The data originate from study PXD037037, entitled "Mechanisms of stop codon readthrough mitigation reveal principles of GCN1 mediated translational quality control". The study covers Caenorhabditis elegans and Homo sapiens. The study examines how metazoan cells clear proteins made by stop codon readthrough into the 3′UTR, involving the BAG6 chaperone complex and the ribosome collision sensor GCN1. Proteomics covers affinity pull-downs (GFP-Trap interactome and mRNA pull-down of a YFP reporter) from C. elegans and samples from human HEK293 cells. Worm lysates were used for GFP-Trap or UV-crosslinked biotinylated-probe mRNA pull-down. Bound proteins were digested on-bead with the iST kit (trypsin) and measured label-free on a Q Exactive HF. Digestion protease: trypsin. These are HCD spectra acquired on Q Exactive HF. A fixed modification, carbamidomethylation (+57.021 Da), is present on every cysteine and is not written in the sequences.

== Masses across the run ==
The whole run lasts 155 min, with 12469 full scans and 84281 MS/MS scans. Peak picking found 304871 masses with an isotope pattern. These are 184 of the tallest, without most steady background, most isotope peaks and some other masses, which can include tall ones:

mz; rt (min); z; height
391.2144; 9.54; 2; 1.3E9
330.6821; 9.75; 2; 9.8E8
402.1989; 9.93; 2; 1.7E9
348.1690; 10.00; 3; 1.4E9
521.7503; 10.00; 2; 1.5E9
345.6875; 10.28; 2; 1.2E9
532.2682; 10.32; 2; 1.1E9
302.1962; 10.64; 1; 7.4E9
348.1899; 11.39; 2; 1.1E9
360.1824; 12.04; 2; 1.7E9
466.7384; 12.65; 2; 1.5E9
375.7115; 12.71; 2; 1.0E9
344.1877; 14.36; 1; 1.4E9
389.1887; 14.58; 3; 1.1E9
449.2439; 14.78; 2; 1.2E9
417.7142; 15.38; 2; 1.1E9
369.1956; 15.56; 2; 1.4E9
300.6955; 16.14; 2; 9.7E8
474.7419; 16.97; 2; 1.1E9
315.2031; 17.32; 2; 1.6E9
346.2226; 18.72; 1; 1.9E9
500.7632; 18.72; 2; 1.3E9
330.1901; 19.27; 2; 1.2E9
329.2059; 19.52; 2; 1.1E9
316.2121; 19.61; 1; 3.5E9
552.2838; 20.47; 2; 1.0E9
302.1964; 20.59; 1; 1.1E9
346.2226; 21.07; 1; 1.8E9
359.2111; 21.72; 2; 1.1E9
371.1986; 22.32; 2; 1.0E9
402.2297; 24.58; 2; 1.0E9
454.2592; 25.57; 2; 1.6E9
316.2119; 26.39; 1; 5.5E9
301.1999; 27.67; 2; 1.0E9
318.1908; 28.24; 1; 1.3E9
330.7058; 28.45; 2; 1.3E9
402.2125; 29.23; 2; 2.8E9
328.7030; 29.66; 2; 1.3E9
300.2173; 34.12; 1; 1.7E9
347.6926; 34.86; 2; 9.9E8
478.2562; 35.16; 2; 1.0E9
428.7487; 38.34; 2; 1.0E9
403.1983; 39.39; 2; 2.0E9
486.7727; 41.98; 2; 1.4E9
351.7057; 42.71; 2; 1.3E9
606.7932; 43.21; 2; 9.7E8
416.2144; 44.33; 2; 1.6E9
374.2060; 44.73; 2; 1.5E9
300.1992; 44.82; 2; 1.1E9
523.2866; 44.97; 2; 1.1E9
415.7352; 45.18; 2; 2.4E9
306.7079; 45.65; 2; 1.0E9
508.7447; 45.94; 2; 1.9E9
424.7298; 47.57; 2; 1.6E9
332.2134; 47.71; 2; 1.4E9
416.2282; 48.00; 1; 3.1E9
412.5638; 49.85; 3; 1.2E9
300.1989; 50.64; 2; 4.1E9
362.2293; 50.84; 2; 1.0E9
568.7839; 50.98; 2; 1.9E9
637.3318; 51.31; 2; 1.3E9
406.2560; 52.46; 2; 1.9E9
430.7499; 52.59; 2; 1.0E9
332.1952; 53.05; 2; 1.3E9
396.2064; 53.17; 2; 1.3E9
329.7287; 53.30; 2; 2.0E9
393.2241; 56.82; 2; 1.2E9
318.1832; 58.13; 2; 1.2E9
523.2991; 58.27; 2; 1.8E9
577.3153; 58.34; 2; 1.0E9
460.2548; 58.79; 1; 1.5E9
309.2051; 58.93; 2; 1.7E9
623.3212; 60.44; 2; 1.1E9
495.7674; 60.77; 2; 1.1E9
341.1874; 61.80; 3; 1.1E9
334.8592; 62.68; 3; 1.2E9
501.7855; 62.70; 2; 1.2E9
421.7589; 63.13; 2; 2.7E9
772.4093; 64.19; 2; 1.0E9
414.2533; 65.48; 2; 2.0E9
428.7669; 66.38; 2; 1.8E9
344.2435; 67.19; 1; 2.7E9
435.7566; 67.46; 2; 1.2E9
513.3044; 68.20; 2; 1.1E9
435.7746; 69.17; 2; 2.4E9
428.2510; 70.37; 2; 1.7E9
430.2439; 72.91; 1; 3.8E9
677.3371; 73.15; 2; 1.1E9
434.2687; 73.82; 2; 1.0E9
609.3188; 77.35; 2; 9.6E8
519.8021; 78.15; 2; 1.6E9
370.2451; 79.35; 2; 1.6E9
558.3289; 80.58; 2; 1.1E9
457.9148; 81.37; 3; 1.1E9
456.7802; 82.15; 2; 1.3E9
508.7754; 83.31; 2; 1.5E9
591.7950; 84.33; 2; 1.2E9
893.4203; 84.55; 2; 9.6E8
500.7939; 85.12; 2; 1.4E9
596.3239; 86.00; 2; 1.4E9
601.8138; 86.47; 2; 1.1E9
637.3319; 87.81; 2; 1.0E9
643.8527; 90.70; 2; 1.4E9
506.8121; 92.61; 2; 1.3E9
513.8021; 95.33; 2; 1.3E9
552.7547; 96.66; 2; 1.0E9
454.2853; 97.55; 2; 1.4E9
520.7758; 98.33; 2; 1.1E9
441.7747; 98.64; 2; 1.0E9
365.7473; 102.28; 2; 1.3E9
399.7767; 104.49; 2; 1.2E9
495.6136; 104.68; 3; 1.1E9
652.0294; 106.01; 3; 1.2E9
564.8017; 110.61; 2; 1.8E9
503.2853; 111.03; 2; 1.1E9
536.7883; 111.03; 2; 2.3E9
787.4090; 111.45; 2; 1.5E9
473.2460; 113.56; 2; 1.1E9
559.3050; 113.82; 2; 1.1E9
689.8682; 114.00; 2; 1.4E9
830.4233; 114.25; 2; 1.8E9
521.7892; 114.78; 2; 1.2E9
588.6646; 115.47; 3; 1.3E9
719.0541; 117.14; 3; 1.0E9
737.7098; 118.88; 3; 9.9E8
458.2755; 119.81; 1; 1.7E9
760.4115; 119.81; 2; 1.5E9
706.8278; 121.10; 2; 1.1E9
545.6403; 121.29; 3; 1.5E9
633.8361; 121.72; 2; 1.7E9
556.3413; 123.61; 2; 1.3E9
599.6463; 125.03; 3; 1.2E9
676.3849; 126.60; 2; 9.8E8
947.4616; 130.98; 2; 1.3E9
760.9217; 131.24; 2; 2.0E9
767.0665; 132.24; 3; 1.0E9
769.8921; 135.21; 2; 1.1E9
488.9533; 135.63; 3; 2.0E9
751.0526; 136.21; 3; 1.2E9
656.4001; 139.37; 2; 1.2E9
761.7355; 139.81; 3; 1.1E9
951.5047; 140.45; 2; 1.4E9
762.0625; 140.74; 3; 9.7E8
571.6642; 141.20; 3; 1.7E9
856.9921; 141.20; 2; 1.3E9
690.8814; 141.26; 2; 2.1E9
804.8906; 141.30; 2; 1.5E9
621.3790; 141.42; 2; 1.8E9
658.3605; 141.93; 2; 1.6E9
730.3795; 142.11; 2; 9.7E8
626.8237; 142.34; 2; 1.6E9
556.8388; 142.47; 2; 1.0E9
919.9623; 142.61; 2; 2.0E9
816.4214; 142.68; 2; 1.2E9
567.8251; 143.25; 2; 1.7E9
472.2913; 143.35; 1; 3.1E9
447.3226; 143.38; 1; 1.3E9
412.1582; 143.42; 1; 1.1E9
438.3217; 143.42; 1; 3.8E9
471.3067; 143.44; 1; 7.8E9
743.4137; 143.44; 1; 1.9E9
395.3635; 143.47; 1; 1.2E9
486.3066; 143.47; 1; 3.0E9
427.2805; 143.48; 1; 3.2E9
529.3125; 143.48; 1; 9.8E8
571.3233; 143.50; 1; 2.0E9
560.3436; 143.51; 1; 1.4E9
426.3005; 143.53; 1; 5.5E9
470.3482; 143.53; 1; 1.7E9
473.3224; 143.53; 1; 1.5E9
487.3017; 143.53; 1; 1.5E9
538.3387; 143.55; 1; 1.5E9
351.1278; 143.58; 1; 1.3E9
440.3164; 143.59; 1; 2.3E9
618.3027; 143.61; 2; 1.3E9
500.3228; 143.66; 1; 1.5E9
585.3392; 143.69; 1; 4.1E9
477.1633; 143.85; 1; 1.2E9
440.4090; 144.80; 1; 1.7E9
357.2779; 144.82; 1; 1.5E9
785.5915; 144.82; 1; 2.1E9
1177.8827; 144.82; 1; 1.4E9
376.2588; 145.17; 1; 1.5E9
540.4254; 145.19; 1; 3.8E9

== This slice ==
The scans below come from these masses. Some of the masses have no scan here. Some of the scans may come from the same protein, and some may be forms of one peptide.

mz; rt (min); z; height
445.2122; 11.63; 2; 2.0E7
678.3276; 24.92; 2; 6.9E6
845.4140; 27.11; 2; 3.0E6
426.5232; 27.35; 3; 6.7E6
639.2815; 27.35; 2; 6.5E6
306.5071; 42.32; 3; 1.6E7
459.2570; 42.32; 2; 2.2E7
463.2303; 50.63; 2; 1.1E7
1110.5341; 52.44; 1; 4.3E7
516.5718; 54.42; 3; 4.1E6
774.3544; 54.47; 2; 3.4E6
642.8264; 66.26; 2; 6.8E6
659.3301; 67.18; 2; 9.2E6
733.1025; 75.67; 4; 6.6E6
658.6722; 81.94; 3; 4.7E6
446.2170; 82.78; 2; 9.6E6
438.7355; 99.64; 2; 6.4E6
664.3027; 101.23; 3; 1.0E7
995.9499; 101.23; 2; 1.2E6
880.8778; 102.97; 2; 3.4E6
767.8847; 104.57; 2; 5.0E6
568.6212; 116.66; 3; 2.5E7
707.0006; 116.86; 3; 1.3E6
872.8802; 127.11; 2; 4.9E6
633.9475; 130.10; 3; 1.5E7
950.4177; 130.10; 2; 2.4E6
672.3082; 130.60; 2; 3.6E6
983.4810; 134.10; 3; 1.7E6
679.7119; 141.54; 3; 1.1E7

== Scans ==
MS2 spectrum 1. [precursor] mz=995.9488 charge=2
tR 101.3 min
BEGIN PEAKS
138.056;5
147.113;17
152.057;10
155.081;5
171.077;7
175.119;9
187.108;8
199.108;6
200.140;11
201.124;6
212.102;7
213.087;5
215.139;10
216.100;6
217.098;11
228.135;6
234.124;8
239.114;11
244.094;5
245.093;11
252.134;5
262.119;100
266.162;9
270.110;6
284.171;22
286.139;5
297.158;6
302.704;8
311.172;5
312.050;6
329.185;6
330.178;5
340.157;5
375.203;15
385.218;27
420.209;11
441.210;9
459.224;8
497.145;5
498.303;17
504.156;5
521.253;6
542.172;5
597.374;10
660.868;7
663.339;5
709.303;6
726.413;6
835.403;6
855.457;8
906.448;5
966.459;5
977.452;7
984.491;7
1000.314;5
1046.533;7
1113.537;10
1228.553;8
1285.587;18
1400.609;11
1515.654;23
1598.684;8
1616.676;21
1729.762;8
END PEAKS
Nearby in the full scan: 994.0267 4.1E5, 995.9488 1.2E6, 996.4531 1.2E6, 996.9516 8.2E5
Fragment annotation: 147.113 y1, 200.140 int. NL-28, 215.139 int. LT, 228.135 int. NL, 234.124 a2, 239.114 int. TH, 245.093 b2-17, 262.119 b2, 266.162 y2-18, 284.171 y2, 375.203 b3, 385.218 y3, 459.224 b4-17, 498.303 y4, 597.374 y5, 726.413 y6, 855.457 y7, 984.491 y8, 1113.537 y9, 1228.553 y10, 1285.587 y11, 1400.609 y12, 1515.654 y13, 1598.684 y14-18, 1616.676 y14, 1729.762 y15
Possible sequences:
#1 FNLTDDGDEEEEVLTHK (near certain)

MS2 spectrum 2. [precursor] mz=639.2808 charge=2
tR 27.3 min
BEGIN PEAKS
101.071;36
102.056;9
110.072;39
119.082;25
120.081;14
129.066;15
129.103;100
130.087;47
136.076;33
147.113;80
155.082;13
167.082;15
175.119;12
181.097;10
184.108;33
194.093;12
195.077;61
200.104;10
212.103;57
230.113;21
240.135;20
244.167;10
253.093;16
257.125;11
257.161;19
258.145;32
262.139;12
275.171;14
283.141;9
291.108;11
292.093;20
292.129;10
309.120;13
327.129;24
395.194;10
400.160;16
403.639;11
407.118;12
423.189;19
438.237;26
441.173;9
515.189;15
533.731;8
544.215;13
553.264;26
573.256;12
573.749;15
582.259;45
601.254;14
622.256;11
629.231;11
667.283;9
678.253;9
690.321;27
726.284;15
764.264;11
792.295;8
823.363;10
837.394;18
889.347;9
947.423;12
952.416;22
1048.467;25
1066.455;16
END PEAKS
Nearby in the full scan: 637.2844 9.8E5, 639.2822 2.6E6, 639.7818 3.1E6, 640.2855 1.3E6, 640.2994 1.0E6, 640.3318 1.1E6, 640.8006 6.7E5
Fragment annotation: 101.071 Q immonium, 110.072 H immonium, 120.081 F immonium, 129.103 y1-18, 130.087 y1-17, 136.076 Y immonium, 147.113 y1, 184.108 a2, 194.093 b2-18, 195.077 b2-17, 212.103 b2, 253.093 int. HD, 257.161 y2-18, 258.145 y2-17, 275.171 y2, 292.129 int. YQ, 309.120 b3-17, 327.129 int. PND, 400.160 int. DFH, 438.237 y3, 441.173 b4, 515.189 int. DFHD, 533.731 y8^2, 544.215 int. HDYQ, 553.264 y4, 573.256 y9-18^2, 573.749 y9-17^2, 582.259 y9^2, 690.321 y5, 726.284 int. PNDFHD, 837.394 y6, 952.416 y7, 1066.455 y8
Possible sequences:
#1 NPNDFHDYQK (near certain)

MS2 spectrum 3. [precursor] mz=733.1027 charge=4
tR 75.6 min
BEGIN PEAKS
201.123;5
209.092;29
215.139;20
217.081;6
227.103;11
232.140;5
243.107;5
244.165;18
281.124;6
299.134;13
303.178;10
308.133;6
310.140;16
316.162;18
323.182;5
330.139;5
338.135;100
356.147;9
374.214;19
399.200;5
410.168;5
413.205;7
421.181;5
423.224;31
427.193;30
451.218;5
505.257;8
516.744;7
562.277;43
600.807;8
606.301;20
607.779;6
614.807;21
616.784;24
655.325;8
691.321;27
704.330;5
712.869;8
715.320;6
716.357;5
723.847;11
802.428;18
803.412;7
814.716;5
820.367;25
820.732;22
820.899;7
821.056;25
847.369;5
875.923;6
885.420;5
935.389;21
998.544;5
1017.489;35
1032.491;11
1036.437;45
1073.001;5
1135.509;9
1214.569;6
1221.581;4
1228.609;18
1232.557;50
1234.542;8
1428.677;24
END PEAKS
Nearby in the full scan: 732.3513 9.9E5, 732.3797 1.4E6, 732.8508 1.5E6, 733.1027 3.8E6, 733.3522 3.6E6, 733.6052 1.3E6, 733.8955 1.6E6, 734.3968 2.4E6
Fragment annotation: 201.123 int. VT, 209.092 b2-18, 217.081 int. TD, 227.103 b2, 232.140 y2, 243.107 int. NQ, 281.124 int. PSN-18, 299.134 int. PSN, 303.178 y3, 323.182 int. HGK, 330.139 int. SNQ, 338.135 b3-18, 356.147 b3, 374.214 y4, 413.205 int. PVTD, 421.181 int. PGEH, 427.193 int. PSNQ, 451.218 b4-18, 505.257 y5, 562.277 y6, 606.301 int. PGEHGK, 607.779 y12-18^2, 616.784 y12^2, 691.321 y7, 820.367 y8, 820.732 y24^3, 875.923 y17^2, 935.389 y9, 1017.489 y20^2, 1036.437 y10, 1073.001 y21-17^2, 1135.509 y11, 1221.581 y24-18^2, 1232.557 y12, 1428.677 y14
Possible sequences:
#1 EPEIPSNQPGEHGKPVPVTDEEGMAAGR at M+1 (near certain)

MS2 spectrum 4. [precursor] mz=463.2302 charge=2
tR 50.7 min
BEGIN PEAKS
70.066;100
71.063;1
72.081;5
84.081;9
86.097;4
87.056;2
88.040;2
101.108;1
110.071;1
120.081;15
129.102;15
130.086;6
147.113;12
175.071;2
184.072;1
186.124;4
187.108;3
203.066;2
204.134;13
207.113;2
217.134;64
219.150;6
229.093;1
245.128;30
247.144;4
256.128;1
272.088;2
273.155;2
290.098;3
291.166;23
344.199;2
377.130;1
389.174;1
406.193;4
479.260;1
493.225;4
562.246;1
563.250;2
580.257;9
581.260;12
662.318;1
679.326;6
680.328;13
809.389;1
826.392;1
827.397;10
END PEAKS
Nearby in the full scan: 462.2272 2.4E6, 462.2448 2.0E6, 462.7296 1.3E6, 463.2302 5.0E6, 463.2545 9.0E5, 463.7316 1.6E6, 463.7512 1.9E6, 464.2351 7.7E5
Fragment annotation: 84.081 K-17 immonium, 87.056 a1, 101.108 K immonium, 120.081 F immonium, 129.102 y1-18, 130.086 y1-17, 147.113 y1, 229.093 b2, 479.260 y4, 680.328 y6-17
Possible sequences:
#1 NNAFFNAK (very likely)

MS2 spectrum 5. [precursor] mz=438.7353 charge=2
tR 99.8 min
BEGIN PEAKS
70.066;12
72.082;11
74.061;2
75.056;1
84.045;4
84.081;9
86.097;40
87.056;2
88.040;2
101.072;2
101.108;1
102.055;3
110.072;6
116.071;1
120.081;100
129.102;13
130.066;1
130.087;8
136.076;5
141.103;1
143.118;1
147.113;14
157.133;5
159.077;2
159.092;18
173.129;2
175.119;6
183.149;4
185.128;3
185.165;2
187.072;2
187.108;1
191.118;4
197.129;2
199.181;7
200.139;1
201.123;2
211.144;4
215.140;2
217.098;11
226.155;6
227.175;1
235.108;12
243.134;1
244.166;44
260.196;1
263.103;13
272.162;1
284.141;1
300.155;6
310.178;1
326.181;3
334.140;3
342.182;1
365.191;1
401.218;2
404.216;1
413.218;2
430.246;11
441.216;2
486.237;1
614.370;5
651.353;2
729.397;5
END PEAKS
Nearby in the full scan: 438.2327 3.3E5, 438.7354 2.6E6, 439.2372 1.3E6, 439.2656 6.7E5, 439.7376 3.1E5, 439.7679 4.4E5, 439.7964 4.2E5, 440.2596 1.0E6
Fragment annotation: 70.066 P immonium, 84.081 K-17 immonium, 86.097 L/I immonium, 88.040 D immonium, 101.108 K immonium, 120.081 F immonium, 129.102 y1-18, 130.087 y1-17, 147.113 y1, 157.133 int. AI-28, 159.077 int. DA-28, 159.092 W immonium, 185.128 int. AI, 187.072 int. DA, 226.155 y2-18, 235.108 a2, 244.166 y2, 263.103 b2, 284.141 int. WP, 300.155 int. DAI, 334.140 b3, 413.218 y3-17, 430.246 y3, 486.237 int. DAIW, 614.370 y5, 729.397 y6
Possible sequences:
#1 FDAIWPK (near certain)

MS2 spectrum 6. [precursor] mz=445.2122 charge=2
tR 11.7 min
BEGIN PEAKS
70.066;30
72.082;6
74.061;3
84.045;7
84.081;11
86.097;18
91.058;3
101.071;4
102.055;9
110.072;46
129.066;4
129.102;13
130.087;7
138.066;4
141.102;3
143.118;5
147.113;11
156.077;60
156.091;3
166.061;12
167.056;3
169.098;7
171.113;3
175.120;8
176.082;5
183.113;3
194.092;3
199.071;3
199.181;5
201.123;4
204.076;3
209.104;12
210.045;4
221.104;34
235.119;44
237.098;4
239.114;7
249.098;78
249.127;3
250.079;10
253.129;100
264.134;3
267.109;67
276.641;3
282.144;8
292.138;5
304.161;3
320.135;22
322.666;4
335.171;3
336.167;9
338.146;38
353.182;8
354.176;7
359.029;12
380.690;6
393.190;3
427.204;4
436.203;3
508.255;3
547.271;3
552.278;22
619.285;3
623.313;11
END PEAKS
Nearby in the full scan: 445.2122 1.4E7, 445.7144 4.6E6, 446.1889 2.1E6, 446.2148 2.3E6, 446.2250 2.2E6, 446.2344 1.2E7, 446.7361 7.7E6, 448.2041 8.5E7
Fragment annotation: 70.066 P immonium, 74.061 T immonium, 84.045 E-18 immonium, 102.055 a1, 110.072 H immonium, 138.066 y1-18, 141.102 int. AP-28, 156.077 y1, 169.098 int. AP, 209.104 int. HA, 235.119 y2-18, 239.114 a2, 249.098 b2-18, 253.129 y2, 267.109 b2, 276.641 y5^2, 320.135 b3-18, 336.167 y3-18, 338.146 b3, 354.176 y3, 380.690 y7^2, 436.203 precursor-18^2, 552.278 y5, 619.285 b6-18, 623.313 y6
Possible sequences:
#1 EHAPTTPH (near certain)

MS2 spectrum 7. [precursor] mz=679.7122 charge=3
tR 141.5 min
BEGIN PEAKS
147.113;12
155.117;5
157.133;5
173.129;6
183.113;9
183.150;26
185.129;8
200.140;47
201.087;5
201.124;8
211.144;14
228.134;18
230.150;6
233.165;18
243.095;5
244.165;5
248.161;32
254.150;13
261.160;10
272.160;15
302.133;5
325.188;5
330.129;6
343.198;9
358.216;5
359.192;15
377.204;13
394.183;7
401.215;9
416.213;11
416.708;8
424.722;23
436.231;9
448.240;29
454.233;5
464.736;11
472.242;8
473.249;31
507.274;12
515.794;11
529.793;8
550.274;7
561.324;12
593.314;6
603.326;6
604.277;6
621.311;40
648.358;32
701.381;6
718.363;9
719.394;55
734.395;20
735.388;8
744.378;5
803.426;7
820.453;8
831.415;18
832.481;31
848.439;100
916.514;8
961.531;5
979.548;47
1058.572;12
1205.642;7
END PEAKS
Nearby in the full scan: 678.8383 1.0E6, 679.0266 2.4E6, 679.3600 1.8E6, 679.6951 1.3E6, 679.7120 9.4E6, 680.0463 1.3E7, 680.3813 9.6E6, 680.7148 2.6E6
Fragment annotation: -
Possible sequences: no peptide assigned

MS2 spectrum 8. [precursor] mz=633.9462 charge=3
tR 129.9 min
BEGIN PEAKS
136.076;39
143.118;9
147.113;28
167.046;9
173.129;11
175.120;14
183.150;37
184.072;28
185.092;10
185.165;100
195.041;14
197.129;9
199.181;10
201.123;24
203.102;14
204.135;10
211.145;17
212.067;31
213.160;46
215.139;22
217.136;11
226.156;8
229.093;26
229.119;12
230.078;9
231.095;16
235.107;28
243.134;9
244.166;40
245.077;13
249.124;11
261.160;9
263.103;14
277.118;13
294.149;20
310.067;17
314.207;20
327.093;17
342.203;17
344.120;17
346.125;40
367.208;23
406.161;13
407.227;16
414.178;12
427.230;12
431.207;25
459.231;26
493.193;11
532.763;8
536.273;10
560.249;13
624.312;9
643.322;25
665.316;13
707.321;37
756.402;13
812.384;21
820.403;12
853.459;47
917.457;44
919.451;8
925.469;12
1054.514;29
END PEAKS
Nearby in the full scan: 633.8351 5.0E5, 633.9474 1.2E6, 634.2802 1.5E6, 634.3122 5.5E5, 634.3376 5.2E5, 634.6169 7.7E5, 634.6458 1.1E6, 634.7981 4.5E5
Fragment annotation: 147.113 y1, 212.067 b2-17, 229.093 b2, 277.118 y2-17, 294.149 y2, 327.093 b3-17, 344.120 b3, 346.125 int. TED, 367.208 y3-64, 414.178 y3-17, 427.230 y7-64^2, 431.207 y3, 459.231 y7^2, 493.193 int. DFTE, 532.763 y8^2, 560.249 y4, 624.312 int. PIFEH, 643.322 y5-64, 707.321 y5, 756.402 y6-64, 820.403 y6, 853.459 y7-64, 917.457 y7
Possible sequences:
#1 NNDFTEDFPIFEHM(+15.99)K (near certain)

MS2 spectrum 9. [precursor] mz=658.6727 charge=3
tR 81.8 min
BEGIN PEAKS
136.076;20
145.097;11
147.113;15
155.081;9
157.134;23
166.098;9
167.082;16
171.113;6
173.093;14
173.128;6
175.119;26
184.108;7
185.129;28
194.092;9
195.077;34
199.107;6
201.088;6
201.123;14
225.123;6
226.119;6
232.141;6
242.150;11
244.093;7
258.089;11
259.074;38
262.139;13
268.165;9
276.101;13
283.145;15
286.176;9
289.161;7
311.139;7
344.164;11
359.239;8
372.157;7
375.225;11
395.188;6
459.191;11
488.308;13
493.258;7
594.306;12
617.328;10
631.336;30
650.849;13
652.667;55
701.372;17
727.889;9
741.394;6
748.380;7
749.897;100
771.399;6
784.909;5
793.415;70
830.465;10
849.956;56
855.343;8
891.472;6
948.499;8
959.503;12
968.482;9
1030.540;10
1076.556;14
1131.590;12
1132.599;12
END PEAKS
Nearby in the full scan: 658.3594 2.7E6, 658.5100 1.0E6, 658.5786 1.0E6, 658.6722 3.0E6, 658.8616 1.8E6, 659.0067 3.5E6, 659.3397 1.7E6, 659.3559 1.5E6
Fragment annotation: 157.134 int. LA-28, 171.113 int. PT-28, 173.128 int. IS-28, 175.119 y1, 185.129 int. LA, 199.107 int. PT, 201.123 int. IS, 258.089 b2-18, 259.074 b2-17, 276.101 b2, 359.239 y3, 372.157 b3-17, 459.191 b4-17, 493.258 y8^2, 594.306 y10^2, 617.328 y5, 650.849 y11^2, 652.667 precursor-18^3, 701.372 y12^2, 749.897 y13^2, 784.909 y14-17^2, 793.415 y14^2, 849.956 y15^2, 968.482 y8-17
Possible sequences:
#1 QM(+15.99)ISPTLTTPRDEELAR (near certain)

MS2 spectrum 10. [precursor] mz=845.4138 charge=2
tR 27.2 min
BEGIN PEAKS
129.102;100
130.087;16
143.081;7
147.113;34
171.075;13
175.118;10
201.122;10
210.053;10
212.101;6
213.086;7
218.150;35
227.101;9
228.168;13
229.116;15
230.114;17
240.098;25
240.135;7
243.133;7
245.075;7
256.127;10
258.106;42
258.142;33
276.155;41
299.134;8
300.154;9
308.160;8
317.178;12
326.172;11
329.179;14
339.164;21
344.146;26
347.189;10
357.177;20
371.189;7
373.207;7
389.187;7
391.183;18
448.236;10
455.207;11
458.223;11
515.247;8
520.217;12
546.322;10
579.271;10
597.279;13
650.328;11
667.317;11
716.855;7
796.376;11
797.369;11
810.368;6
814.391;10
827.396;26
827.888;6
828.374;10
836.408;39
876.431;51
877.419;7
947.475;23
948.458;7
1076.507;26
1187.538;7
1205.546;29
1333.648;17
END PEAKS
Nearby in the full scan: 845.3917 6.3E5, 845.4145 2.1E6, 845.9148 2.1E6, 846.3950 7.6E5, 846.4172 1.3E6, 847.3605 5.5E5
Fragment annotation: 129.102 y1-18, 130.087 y1-17, 147.113 y1, 201.122 y2-17, 218.150 y2, 227.101 int. PE, 228.168 int. VK, 229.116 int. EV, 230.114 a2, 240.098 b2-18, 240.135 int. KE-18, 258.106 b2, 258.142 int. KE, 329.179 a3, 339.164 b3-18, 347.189 y3, 357.177 b3, 448.236 y4, 458.223 int. KEEA, 597.279 b5-17, 650.328 y6, 667.317 y12^2, 716.855 y13^2, 796.376 b7-18, 797.369 b7-17, 814.391 b7, 836.408 precursor-18^2, 876.431 y8, 947.475 y9, 1076.507 y10, 1187.538 y11-18, 1205.546 y11, 1333.648 y12
Possible sequences:
#1 QEVKEEAPETTTEAK (near certain)

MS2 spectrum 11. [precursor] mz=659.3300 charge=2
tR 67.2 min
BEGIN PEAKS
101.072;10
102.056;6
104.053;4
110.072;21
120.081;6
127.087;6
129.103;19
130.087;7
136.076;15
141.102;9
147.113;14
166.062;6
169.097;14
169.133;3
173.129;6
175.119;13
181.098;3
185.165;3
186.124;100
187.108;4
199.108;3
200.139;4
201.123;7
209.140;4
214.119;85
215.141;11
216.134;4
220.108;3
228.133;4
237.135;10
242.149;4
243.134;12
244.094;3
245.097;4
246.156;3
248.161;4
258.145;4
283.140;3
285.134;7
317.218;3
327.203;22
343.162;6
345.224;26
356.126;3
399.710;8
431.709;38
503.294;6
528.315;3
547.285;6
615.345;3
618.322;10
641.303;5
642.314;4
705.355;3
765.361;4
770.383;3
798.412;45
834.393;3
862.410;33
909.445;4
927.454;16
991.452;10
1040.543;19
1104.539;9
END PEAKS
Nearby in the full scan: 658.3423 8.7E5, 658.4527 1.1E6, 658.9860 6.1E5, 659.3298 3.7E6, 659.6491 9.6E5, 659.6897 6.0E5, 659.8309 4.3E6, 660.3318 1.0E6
Fragment annotation: 102.056 E immonium, 104.053 M immonium, 175.119 y1, 186.124 a2, 214.119 b2, 215.141 int. IE-28, 243.134 int. IE, 245.097 int. PM(+15.99), 327.203 b3, 345.224 y3, 399.710 y8-64^2, 431.709 y8^2, 547.285 y5, 618.322 y6, 765.361 y7, 798.412 y8-64, 862.410 y8, 927.454 y9-64, 991.452 y9, 1040.543 y10-64, 1104.539 y10
Possible sequences:
#1 NVIEPM(+15.99)ASDGLR (near certain)

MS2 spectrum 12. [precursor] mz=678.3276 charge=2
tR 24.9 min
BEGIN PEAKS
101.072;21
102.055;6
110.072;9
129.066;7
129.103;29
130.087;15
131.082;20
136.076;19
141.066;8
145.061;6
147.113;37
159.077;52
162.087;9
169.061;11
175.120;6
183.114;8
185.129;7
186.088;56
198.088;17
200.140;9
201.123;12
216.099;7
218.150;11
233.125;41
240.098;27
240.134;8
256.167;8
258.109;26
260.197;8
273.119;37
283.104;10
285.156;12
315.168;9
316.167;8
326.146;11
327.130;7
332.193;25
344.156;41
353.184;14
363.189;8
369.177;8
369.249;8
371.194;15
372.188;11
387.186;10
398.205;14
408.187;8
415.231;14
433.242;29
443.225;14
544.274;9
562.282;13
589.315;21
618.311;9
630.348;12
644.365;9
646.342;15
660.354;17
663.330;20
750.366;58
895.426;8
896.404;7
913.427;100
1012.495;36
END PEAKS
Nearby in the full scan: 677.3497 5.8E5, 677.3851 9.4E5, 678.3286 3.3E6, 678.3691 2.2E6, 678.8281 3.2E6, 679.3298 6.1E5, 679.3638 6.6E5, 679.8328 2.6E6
Fragment annotation: 101.072 Q immonium, 102.055 E immonium, 129.103 y1-18, 130.087 y1-17, 131.082 a2, 136.076 Y immonium, 141.066 b2-18, 145.061 int. SG, 147.113 y1, 159.077 b2, 186.088 int. GQ, 198.088 b3-18, 200.140 y2-18, 201.123 y2-17, 216.099 b3, 218.150 y2, 273.119 int. SGQ, 285.156 int. GQV, 315.168 y3-17, 326.146 b4-18, 327.130 b4-17, 332.193 y3, 344.156 b4, 372.188 int. SGQV, 415.231 y4-18, 433.242 y4, 443.225 b5, 544.274 y5-18, 562.282 y5, 663.330 y6, 750.366 y7, 896.404 y8-17, 913.427 y8, 1012.495 y9
Possible sequences:
#1 ASGQVYSTETNAK (near certain)

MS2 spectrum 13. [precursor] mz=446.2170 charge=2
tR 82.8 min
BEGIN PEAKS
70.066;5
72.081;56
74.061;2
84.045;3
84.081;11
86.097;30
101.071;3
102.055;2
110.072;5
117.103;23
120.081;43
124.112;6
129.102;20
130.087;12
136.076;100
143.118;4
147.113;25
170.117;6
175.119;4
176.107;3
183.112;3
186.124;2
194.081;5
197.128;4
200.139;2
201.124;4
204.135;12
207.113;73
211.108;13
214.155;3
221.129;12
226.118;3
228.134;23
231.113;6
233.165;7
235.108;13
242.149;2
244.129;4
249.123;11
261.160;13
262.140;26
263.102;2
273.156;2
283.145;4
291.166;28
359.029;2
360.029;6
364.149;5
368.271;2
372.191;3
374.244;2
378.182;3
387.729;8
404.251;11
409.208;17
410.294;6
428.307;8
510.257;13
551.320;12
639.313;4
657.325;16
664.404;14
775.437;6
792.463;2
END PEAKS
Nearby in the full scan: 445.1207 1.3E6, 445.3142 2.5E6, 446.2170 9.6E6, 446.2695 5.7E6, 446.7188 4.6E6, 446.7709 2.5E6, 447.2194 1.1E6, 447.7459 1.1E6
Fragment annotation: 74.061 T immonium, 84.081 K-17 immonium, 120.081 F immonium, 129.102 y1-18, 130.087 y1-17, 136.076 Y immonium, 147.113 y1, 207.113 a2, 221.129 int. FT-28, 231.113 int. FT-18, 235.108 b2, 244.129 y2-18, 249.123 int. FT, 262.140 y2, 263.102 int. FD, 364.149 int. TFD, 409.208 y3, 510.257 y4, 639.313 y5-18, 657.325 y5
Possible sequences:
#1 AYFTFDK (near certain)
Probable co-eluting peptide: VQIFLSGK [z=2] - 204.135 y2, 228.134 b2, 291.166 y3, 404.251 y4, 551.320 y5, 664.404 y6, 792.463 y7

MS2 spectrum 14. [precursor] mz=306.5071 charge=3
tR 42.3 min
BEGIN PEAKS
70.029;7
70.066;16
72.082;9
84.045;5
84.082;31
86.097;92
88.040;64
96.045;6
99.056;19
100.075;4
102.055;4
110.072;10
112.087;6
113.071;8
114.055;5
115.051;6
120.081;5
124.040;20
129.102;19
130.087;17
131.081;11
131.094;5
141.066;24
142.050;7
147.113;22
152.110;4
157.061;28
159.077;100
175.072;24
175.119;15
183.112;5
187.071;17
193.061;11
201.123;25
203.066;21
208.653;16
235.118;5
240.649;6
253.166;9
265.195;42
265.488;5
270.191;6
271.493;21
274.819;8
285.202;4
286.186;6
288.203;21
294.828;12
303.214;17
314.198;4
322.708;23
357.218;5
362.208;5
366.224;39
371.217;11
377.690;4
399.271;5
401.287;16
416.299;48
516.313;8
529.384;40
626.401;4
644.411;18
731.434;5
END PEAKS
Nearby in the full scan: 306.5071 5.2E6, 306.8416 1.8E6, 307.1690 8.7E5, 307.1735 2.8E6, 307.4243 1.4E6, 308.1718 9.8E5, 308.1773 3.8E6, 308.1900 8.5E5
Fragment annotation: 84.045 E-18 immonium, 84.082 K-17 immonium, 86.097 L/I immonium, 88.040 D immonium, 102.055 E immonium, 112.087 R-17 immonium, 129.102 y1-18, 130.087 y1-17, 147.113 y1, 152.110 y2^2, 159.077 a2, 175.072 int. SD-28, 187.071 b2, 203.066 int. SD, 208.653 y3^2, 265.195 y4^2, 270.191 int. IR, 285.202 y2-18, 286.186 y2-17, 303.214 y2, 314.198 y5-17^2, 322.708 y5^2, 357.218 y6-18^2, 366.224 y6^2, 377.690 b7-17^2, 399.271 y3-17, 416.299 y3, 529.384 y4, 626.401 y5-18, 644.411 y5
Possible sequences:
#1 GESDLIRK (near certain)

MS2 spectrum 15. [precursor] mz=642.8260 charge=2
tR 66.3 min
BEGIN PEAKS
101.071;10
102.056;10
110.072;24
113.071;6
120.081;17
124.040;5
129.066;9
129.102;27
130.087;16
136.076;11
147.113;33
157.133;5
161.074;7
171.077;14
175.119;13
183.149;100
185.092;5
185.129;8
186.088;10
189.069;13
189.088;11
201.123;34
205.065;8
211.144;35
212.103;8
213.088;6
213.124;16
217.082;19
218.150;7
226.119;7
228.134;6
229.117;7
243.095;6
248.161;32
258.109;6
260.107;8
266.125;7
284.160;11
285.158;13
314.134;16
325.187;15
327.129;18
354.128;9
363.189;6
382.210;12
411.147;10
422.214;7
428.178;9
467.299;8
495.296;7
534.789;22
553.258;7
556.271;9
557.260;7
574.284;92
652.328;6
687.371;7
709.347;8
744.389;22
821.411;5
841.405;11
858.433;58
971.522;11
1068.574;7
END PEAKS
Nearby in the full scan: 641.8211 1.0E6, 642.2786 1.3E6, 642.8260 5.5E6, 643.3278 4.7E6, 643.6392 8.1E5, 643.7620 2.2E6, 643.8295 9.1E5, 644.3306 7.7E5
Fragment annotation: 129.102 y1-18, 130.087 y1-17, 147.113 y1, 189.088 a2, 217.082 b2, 248.161 y2, 285.158 int. ING, 314.134 b3, 325.187 int. PIN, 327.129 int. PND, 363.189 y3, 382.210 int. PING, 428.178 int. PNDT, 495.296 int. PINGL, 534.789 y10^2, 556.271 y5-18, 557.260 y5-17, 574.284 y5, 687.371 y6, 744.389 y7, 841.405 y8-17, 858.433 y8, 971.522 y9, 1068.574 y10
Possible sequences:
#1 TDPINGLPNDTK (near certain)

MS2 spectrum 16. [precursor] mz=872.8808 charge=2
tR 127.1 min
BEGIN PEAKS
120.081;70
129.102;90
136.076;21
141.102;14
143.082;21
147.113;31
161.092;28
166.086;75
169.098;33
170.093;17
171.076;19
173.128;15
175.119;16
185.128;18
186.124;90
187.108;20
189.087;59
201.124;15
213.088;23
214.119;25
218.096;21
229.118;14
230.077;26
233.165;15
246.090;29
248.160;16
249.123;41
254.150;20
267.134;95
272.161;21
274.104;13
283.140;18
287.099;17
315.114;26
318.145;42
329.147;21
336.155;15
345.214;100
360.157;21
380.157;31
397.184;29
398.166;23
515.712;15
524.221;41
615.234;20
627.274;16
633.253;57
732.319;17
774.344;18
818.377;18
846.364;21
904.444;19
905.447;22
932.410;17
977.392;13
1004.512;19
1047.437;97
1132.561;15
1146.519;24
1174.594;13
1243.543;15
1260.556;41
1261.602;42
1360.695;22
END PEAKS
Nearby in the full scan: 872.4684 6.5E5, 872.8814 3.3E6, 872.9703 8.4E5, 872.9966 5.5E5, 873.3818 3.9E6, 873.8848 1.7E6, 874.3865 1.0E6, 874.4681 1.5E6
Fragment annotation: 120.081 F immonium, 166.086 y1, 230.077 b2, 249.123 y2-18, 267.134 y2, 274.104 int. SAD, 287.099 b3, 329.147 int. DVN, 336.155 y3-18, 360.157 int. PDF, 397.184 b4-18, 398.166 b4-17, 515.712 b10-17^2, 524.221 b10^2, 627.274 b6, 633.253 int. PDFSAD, 774.344 b7, 932.410 b9, 1047.437 b10, 1260.556 b12
Possible sequences:
#1 DNGKPDFSADVNMSTF (near certain)

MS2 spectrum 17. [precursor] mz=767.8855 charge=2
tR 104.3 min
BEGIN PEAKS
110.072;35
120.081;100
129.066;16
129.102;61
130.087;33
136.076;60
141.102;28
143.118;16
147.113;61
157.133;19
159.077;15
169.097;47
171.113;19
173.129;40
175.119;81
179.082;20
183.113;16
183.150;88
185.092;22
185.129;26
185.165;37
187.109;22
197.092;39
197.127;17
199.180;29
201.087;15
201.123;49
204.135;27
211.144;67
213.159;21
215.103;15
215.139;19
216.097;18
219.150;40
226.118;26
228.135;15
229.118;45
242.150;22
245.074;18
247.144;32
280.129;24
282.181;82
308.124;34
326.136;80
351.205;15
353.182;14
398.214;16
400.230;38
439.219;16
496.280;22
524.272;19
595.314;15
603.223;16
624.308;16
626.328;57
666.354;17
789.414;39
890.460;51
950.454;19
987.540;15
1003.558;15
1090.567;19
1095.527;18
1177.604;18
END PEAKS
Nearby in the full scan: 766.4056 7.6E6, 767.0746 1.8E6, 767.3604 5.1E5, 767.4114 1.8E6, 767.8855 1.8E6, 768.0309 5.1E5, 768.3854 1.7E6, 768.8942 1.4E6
Fragment annotation: 175.119 y1, 201.123 a2, 229.118 b2, 789.414 y7, 890.460 y8, 1003.558 y9, 1090.567 y10, 1177.604 y11
Possible sequences:
#1 IDESSLTGESDLIR (near certain)

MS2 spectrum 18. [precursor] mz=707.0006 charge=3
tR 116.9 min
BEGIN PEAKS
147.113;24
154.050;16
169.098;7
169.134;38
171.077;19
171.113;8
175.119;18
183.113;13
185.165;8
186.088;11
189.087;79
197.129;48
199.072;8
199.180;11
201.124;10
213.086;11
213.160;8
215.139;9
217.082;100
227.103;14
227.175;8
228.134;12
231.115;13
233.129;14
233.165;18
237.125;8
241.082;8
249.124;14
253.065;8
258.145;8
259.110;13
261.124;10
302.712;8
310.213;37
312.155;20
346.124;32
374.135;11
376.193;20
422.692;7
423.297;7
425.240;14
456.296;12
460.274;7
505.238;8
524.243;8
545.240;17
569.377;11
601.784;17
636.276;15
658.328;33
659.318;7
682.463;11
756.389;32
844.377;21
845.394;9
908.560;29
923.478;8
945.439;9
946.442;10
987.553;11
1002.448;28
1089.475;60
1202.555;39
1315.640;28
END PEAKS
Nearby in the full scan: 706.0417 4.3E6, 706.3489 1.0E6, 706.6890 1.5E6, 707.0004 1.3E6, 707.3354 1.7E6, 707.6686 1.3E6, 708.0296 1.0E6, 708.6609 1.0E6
Fragment annotation: 169.134 int. PV-28, 175.119 y1, 183.113 int. LS-18, 185.165 int. VL-28, 189.087 a2, 197.129 int. PV, 199.072 b2-18, 199.180 int. LL-28, 201.124 int. LS, 213.086 int. DP, 213.160 int. VL, 217.082 b2, 227.175 int. LL, 258.145 int. LSG, 310.213 int. PVL, 312.155 int. DPV, 346.124 b3, 376.193 y4, 422.692 y8^2, 423.297 int. PVLL, 425.240 int. DPVL, 505.238 y5, 545.240 y11^2, 601.784 y12^2, 636.276 y6, 658.328 y13^2, 756.389 y15^2, 844.377 y8, 945.439 y9, 946.442 y9+i, 1002.448 y10, 1089.475 y11, 1202.555 y12, 1315.640 y13
Possible sequences:
#1 SEEFDPVLLSGTHAMEGSGR (near certain)

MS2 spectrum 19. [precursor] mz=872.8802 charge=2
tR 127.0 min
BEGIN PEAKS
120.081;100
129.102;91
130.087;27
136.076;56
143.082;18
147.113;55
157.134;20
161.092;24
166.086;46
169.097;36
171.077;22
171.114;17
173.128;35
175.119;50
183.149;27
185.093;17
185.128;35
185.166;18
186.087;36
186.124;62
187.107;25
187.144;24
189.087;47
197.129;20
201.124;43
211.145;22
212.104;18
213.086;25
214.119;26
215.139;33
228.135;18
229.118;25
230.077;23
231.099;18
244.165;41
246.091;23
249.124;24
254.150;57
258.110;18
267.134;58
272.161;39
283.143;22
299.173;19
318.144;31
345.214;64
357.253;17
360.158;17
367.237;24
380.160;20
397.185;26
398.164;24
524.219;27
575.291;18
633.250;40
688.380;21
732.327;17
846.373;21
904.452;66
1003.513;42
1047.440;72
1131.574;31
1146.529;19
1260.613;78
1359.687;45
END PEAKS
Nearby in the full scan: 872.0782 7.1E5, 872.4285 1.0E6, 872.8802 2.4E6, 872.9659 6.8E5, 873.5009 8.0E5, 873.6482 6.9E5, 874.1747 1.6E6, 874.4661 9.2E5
Same precursor as scan 16 and at about the same time. Shared peaks include that scan's b2, b10, b10^2, y1 and y2.
Fragment annotation: 120.081 F immonium, 166.086 y1, 230.077 b2, 249.124 y2-18, 267.134 y2, 397.185 b4-18, 398.164 b4-17, 524.219 b10^2, 1047.440 b10
Possible sequences:
#1 DNGKPDFSADVNMSTF (very likely)

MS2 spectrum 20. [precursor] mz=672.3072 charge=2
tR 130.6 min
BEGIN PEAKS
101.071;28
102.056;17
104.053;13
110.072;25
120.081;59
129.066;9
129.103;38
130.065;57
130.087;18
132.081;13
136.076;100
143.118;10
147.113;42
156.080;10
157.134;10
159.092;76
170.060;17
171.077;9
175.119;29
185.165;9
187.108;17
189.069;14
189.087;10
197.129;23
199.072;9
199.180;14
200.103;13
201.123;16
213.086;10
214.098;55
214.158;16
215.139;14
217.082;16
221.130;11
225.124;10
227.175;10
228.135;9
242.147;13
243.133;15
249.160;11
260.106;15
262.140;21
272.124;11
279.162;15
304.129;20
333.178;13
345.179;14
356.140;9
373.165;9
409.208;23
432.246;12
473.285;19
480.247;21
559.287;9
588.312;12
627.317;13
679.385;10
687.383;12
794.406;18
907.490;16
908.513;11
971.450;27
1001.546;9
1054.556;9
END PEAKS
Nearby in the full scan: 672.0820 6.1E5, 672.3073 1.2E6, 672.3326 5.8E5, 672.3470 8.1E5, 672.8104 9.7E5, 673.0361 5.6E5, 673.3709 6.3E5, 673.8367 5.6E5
Fragment annotation: 101.071 Q immonium, 102.056 E immonium, 120.081 F immonium, 129.103 y1-18, 130.087 y1-17, 147.113 y1, 159.092 W immonium, 262.140 y2, 373.165 b2, 409.208 y3, 480.247 y4, 627.317 y5, 971.450 y8
Possible sequences:
#1 WWSEQFAFDK (near certain)

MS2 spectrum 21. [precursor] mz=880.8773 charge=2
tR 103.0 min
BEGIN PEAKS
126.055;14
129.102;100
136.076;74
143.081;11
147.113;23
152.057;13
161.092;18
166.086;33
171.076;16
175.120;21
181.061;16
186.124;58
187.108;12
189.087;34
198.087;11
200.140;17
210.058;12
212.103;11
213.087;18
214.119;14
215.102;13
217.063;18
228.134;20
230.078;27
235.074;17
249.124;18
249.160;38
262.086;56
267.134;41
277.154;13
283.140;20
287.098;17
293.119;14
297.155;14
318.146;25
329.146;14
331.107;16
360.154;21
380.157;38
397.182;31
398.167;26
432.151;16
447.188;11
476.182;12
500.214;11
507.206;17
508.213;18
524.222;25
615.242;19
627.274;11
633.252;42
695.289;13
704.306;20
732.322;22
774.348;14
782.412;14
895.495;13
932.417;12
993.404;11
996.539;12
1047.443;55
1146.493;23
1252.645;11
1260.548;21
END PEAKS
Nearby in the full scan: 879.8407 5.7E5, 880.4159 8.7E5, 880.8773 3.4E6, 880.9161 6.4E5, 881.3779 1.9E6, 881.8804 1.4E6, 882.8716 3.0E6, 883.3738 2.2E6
Against scan 16, this peptide measures about 15.99 Da heavier. The peaks in common include that scan's b6, b7, b9, b10, b10^2, b12, y1 and y2.
Fragment annotation: 166.086 y1, 230.078 b2, 249.124 y2-18, 267.134 y2, 287.098 b3, 329.146 int. DVN, 360.154 int. PDF, 397.182 b4-18, 398.167 b4-17, 447.188 int. PDFS, 476.182 int. DVNM(+15.99), 524.222 b10^2, 615.242 y5, 627.274 b6, 633.252 int. PDFSAD, 695.289 b13-18^2, 704.306 b13^2, 774.348 b7, 932.417 b9, 1047.443 b10, 1146.493 b11, 1260.548 b12
Possible sequences:
#1 DNGKPDFSADVNM(+15.99)STF (near certain)

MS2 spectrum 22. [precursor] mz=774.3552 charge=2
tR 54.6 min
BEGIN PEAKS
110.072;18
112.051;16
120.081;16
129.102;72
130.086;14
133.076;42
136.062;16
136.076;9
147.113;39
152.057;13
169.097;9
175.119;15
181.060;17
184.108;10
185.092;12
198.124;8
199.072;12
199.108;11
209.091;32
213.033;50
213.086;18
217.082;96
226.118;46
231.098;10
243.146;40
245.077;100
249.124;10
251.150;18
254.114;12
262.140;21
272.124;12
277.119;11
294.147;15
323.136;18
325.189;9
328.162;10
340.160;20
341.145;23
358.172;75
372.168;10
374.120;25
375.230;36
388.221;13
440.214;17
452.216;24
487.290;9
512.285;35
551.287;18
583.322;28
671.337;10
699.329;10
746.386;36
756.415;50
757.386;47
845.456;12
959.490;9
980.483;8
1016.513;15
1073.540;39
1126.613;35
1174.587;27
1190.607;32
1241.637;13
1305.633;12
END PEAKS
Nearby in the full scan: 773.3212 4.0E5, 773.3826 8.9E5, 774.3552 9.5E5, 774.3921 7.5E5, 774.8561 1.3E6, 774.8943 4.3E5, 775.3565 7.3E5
Fragment annotation: 110.072 H immonium, 129.102 y1-18, 130.086 y1-17, 136.076 Y immonium, 147.113 y1, 217.082 a2, 245.077 b2, 262.140 y2, 328.162 int. GGNV, 372.168 int. YAH, 374.120 b3, 512.285 y4, 583.322 y5, 746.386 y6, 845.456 y7, 959.490 y8, 1016.513 y9, 1073.540 y10, 1174.587 y11
Possible sequences:
#1 DEETGGNVYAHLDK (near certain)
Probable co-eluting peptide: NKDPLNDTVVSAM(+15.99)K [z=2] - 243.146 b2, 294.147 y2, 358.172 b3, 452.216 y4, 551.287 y5, 1190.607 y11, 1305.633 y12

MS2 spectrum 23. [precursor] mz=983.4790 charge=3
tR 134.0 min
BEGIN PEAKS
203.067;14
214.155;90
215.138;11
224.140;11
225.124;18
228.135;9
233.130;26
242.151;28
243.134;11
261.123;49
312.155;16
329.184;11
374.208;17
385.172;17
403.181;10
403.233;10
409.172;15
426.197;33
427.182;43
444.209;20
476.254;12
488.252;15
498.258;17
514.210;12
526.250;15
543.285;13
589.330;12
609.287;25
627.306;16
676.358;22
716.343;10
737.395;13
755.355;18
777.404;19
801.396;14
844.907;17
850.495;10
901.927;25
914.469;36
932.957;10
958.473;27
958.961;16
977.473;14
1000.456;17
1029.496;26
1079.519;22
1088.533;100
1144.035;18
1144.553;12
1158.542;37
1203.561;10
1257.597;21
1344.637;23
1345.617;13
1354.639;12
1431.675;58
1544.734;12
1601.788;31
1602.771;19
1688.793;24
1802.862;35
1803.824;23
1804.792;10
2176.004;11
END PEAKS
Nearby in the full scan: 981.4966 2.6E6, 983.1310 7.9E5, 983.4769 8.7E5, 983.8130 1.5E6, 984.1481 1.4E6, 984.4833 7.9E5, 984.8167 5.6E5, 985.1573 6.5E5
Fragment annotation: 203.067 int. SD, 214.155 a2, 224.140 b2-18, 225.124 b2-17, 228.135 int. IN, 233.130 int. PY-28, 242.151 b2, 261.123 int. PY, 312.155 b3-17, 329.184 b3, 374.208 int. PYI, 403.181 int. SDVT, 403.233 y3, 426.197 b4-18, 427.182 b4-17, 444.209 b4, 488.252 int. PYIN, 526.250 b5-17, 543.285 b5, 589.330 y5, 627.306 b6-17, 676.358 y6, 716.343 y13^2, 755.355 b7-18, 777.404 y7, 801.396 y15^2, 844.907 y16^2, 901.927 y17^2, 914.469 y8, 958.473 y18^2, 977.473 precursor-18^3, 1029.496 y9, 1079.519 y20-18^2, 1088.533 y20^2, 1144.035 y21-18^2, 1144.553 y21-17^2, 1158.542 y10, 1203.561 y22^2, 1257.597 y11, 1344.637 y12, 1345.617 y25-17^2, 1431.675 y13, 1544.734 y14, 1601.788 y15, 1688.793 y16, 1802.862 y17
Possible sequences:
#1 QISDVTEPYINSGISSVEDHTSSVVER (near certain)

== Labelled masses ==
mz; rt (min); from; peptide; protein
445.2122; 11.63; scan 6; EHAPTTPH; mrpl-9
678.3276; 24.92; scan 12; ASGQVYSTETNAK; mca-2
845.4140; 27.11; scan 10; QEVKEEAPETTTEAK; hrpr-1
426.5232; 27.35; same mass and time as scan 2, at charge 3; NPNDFHDYQK; mrpl-9
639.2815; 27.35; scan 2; NPNDFHDYQK; mrpl-9
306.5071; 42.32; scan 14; GESDLIRK; mca-2
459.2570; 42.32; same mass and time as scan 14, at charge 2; GESDLIRK; mca-2
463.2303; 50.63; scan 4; NNAFFNAK; nol-14
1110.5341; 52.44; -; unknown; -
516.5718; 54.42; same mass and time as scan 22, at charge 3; DEETGGNVYAHLDK; copg-1
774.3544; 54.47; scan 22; DEETGGNVYAHLDK; copg-1
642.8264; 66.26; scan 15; TDPINGLPNDTK; mca-2
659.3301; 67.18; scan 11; NVIEPM(+15.99)ASDGLR; mca-2
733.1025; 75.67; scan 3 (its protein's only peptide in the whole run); EPEIPSNQPGEHGKPVPVTDEEGMAAGR at M+1; gly-7 (rests on one peptide)
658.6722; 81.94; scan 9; QM(+15.99)ISPTLTTPRDEELAR; mrpl-9
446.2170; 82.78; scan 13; AYFTFDK; aagr-4
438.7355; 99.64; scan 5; FDAIWPK; mca-2
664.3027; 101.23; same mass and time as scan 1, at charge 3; FNLTDDGDEEEEVLTHK; nol-14
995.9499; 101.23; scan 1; FNLTDDGDEEEEVLTHK; nol-14
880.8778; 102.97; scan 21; DNGKPDFSADVNM(+15.99)STF; hrpr-1
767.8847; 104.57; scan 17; IDESSLTGESDLIR; mca-2
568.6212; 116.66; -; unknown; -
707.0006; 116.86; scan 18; SEEFDPVLLSGTHAMEGSGR; mca-2
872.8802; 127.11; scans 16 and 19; DNGKPDFSADVNMSTF; hrpr-1
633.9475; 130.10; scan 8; NNDFTEDFPIFEHM(+15.99)K; mrpl-9
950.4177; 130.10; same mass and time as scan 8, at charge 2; NNDFTEDFPIFEHM(+15.99)K; mrpl-9
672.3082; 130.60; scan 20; WWSEQFAFDK; aagr-4
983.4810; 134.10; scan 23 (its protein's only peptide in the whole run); QISDVTEPYINSGISSVEDHTSSVVER; Exocyst complex component Sec10 (Q9XWM5) (rests on one peptide)
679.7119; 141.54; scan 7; unknown; -

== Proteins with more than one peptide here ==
- Scans 1 and 4: 2 peptides of Nucleolar protein 14 (nol-14, Q9N3Q9). These scans cover residues 101-117 and 277-284 of its 829 residues.
- Scans 2, 6, 8 and 9: 4 peptides of Large ribosomal subunit protein bL9m (mrpl-9, Q95X39). These scans cover residues 42-51, 225-241 and 254-276 of its 276 residues.
- Scans 5, 11, 12, 14, 15, 17 and 18: 7 peptides of Calcium-transporting ATPase (mca-2, O76833). These scans cover residues 45-56, 210-244, 585-596, 716-722 and 1138-1150 of its 1158 residues.
- Scans 10, 16, 19 and 21: 2 peptides of RRM domain-containing protein (hrpr-1, Q9NLD1). These scans cover residues 7-21 and 596-611 of its 611 residues.
- Scans 13 and 20: 2 peptides of Glycoside hydrolase family 31 N-terminal domain-containing protein (aagr-4, O17352). These scans cover residues 389-395 and 472-481 of its 903 residues.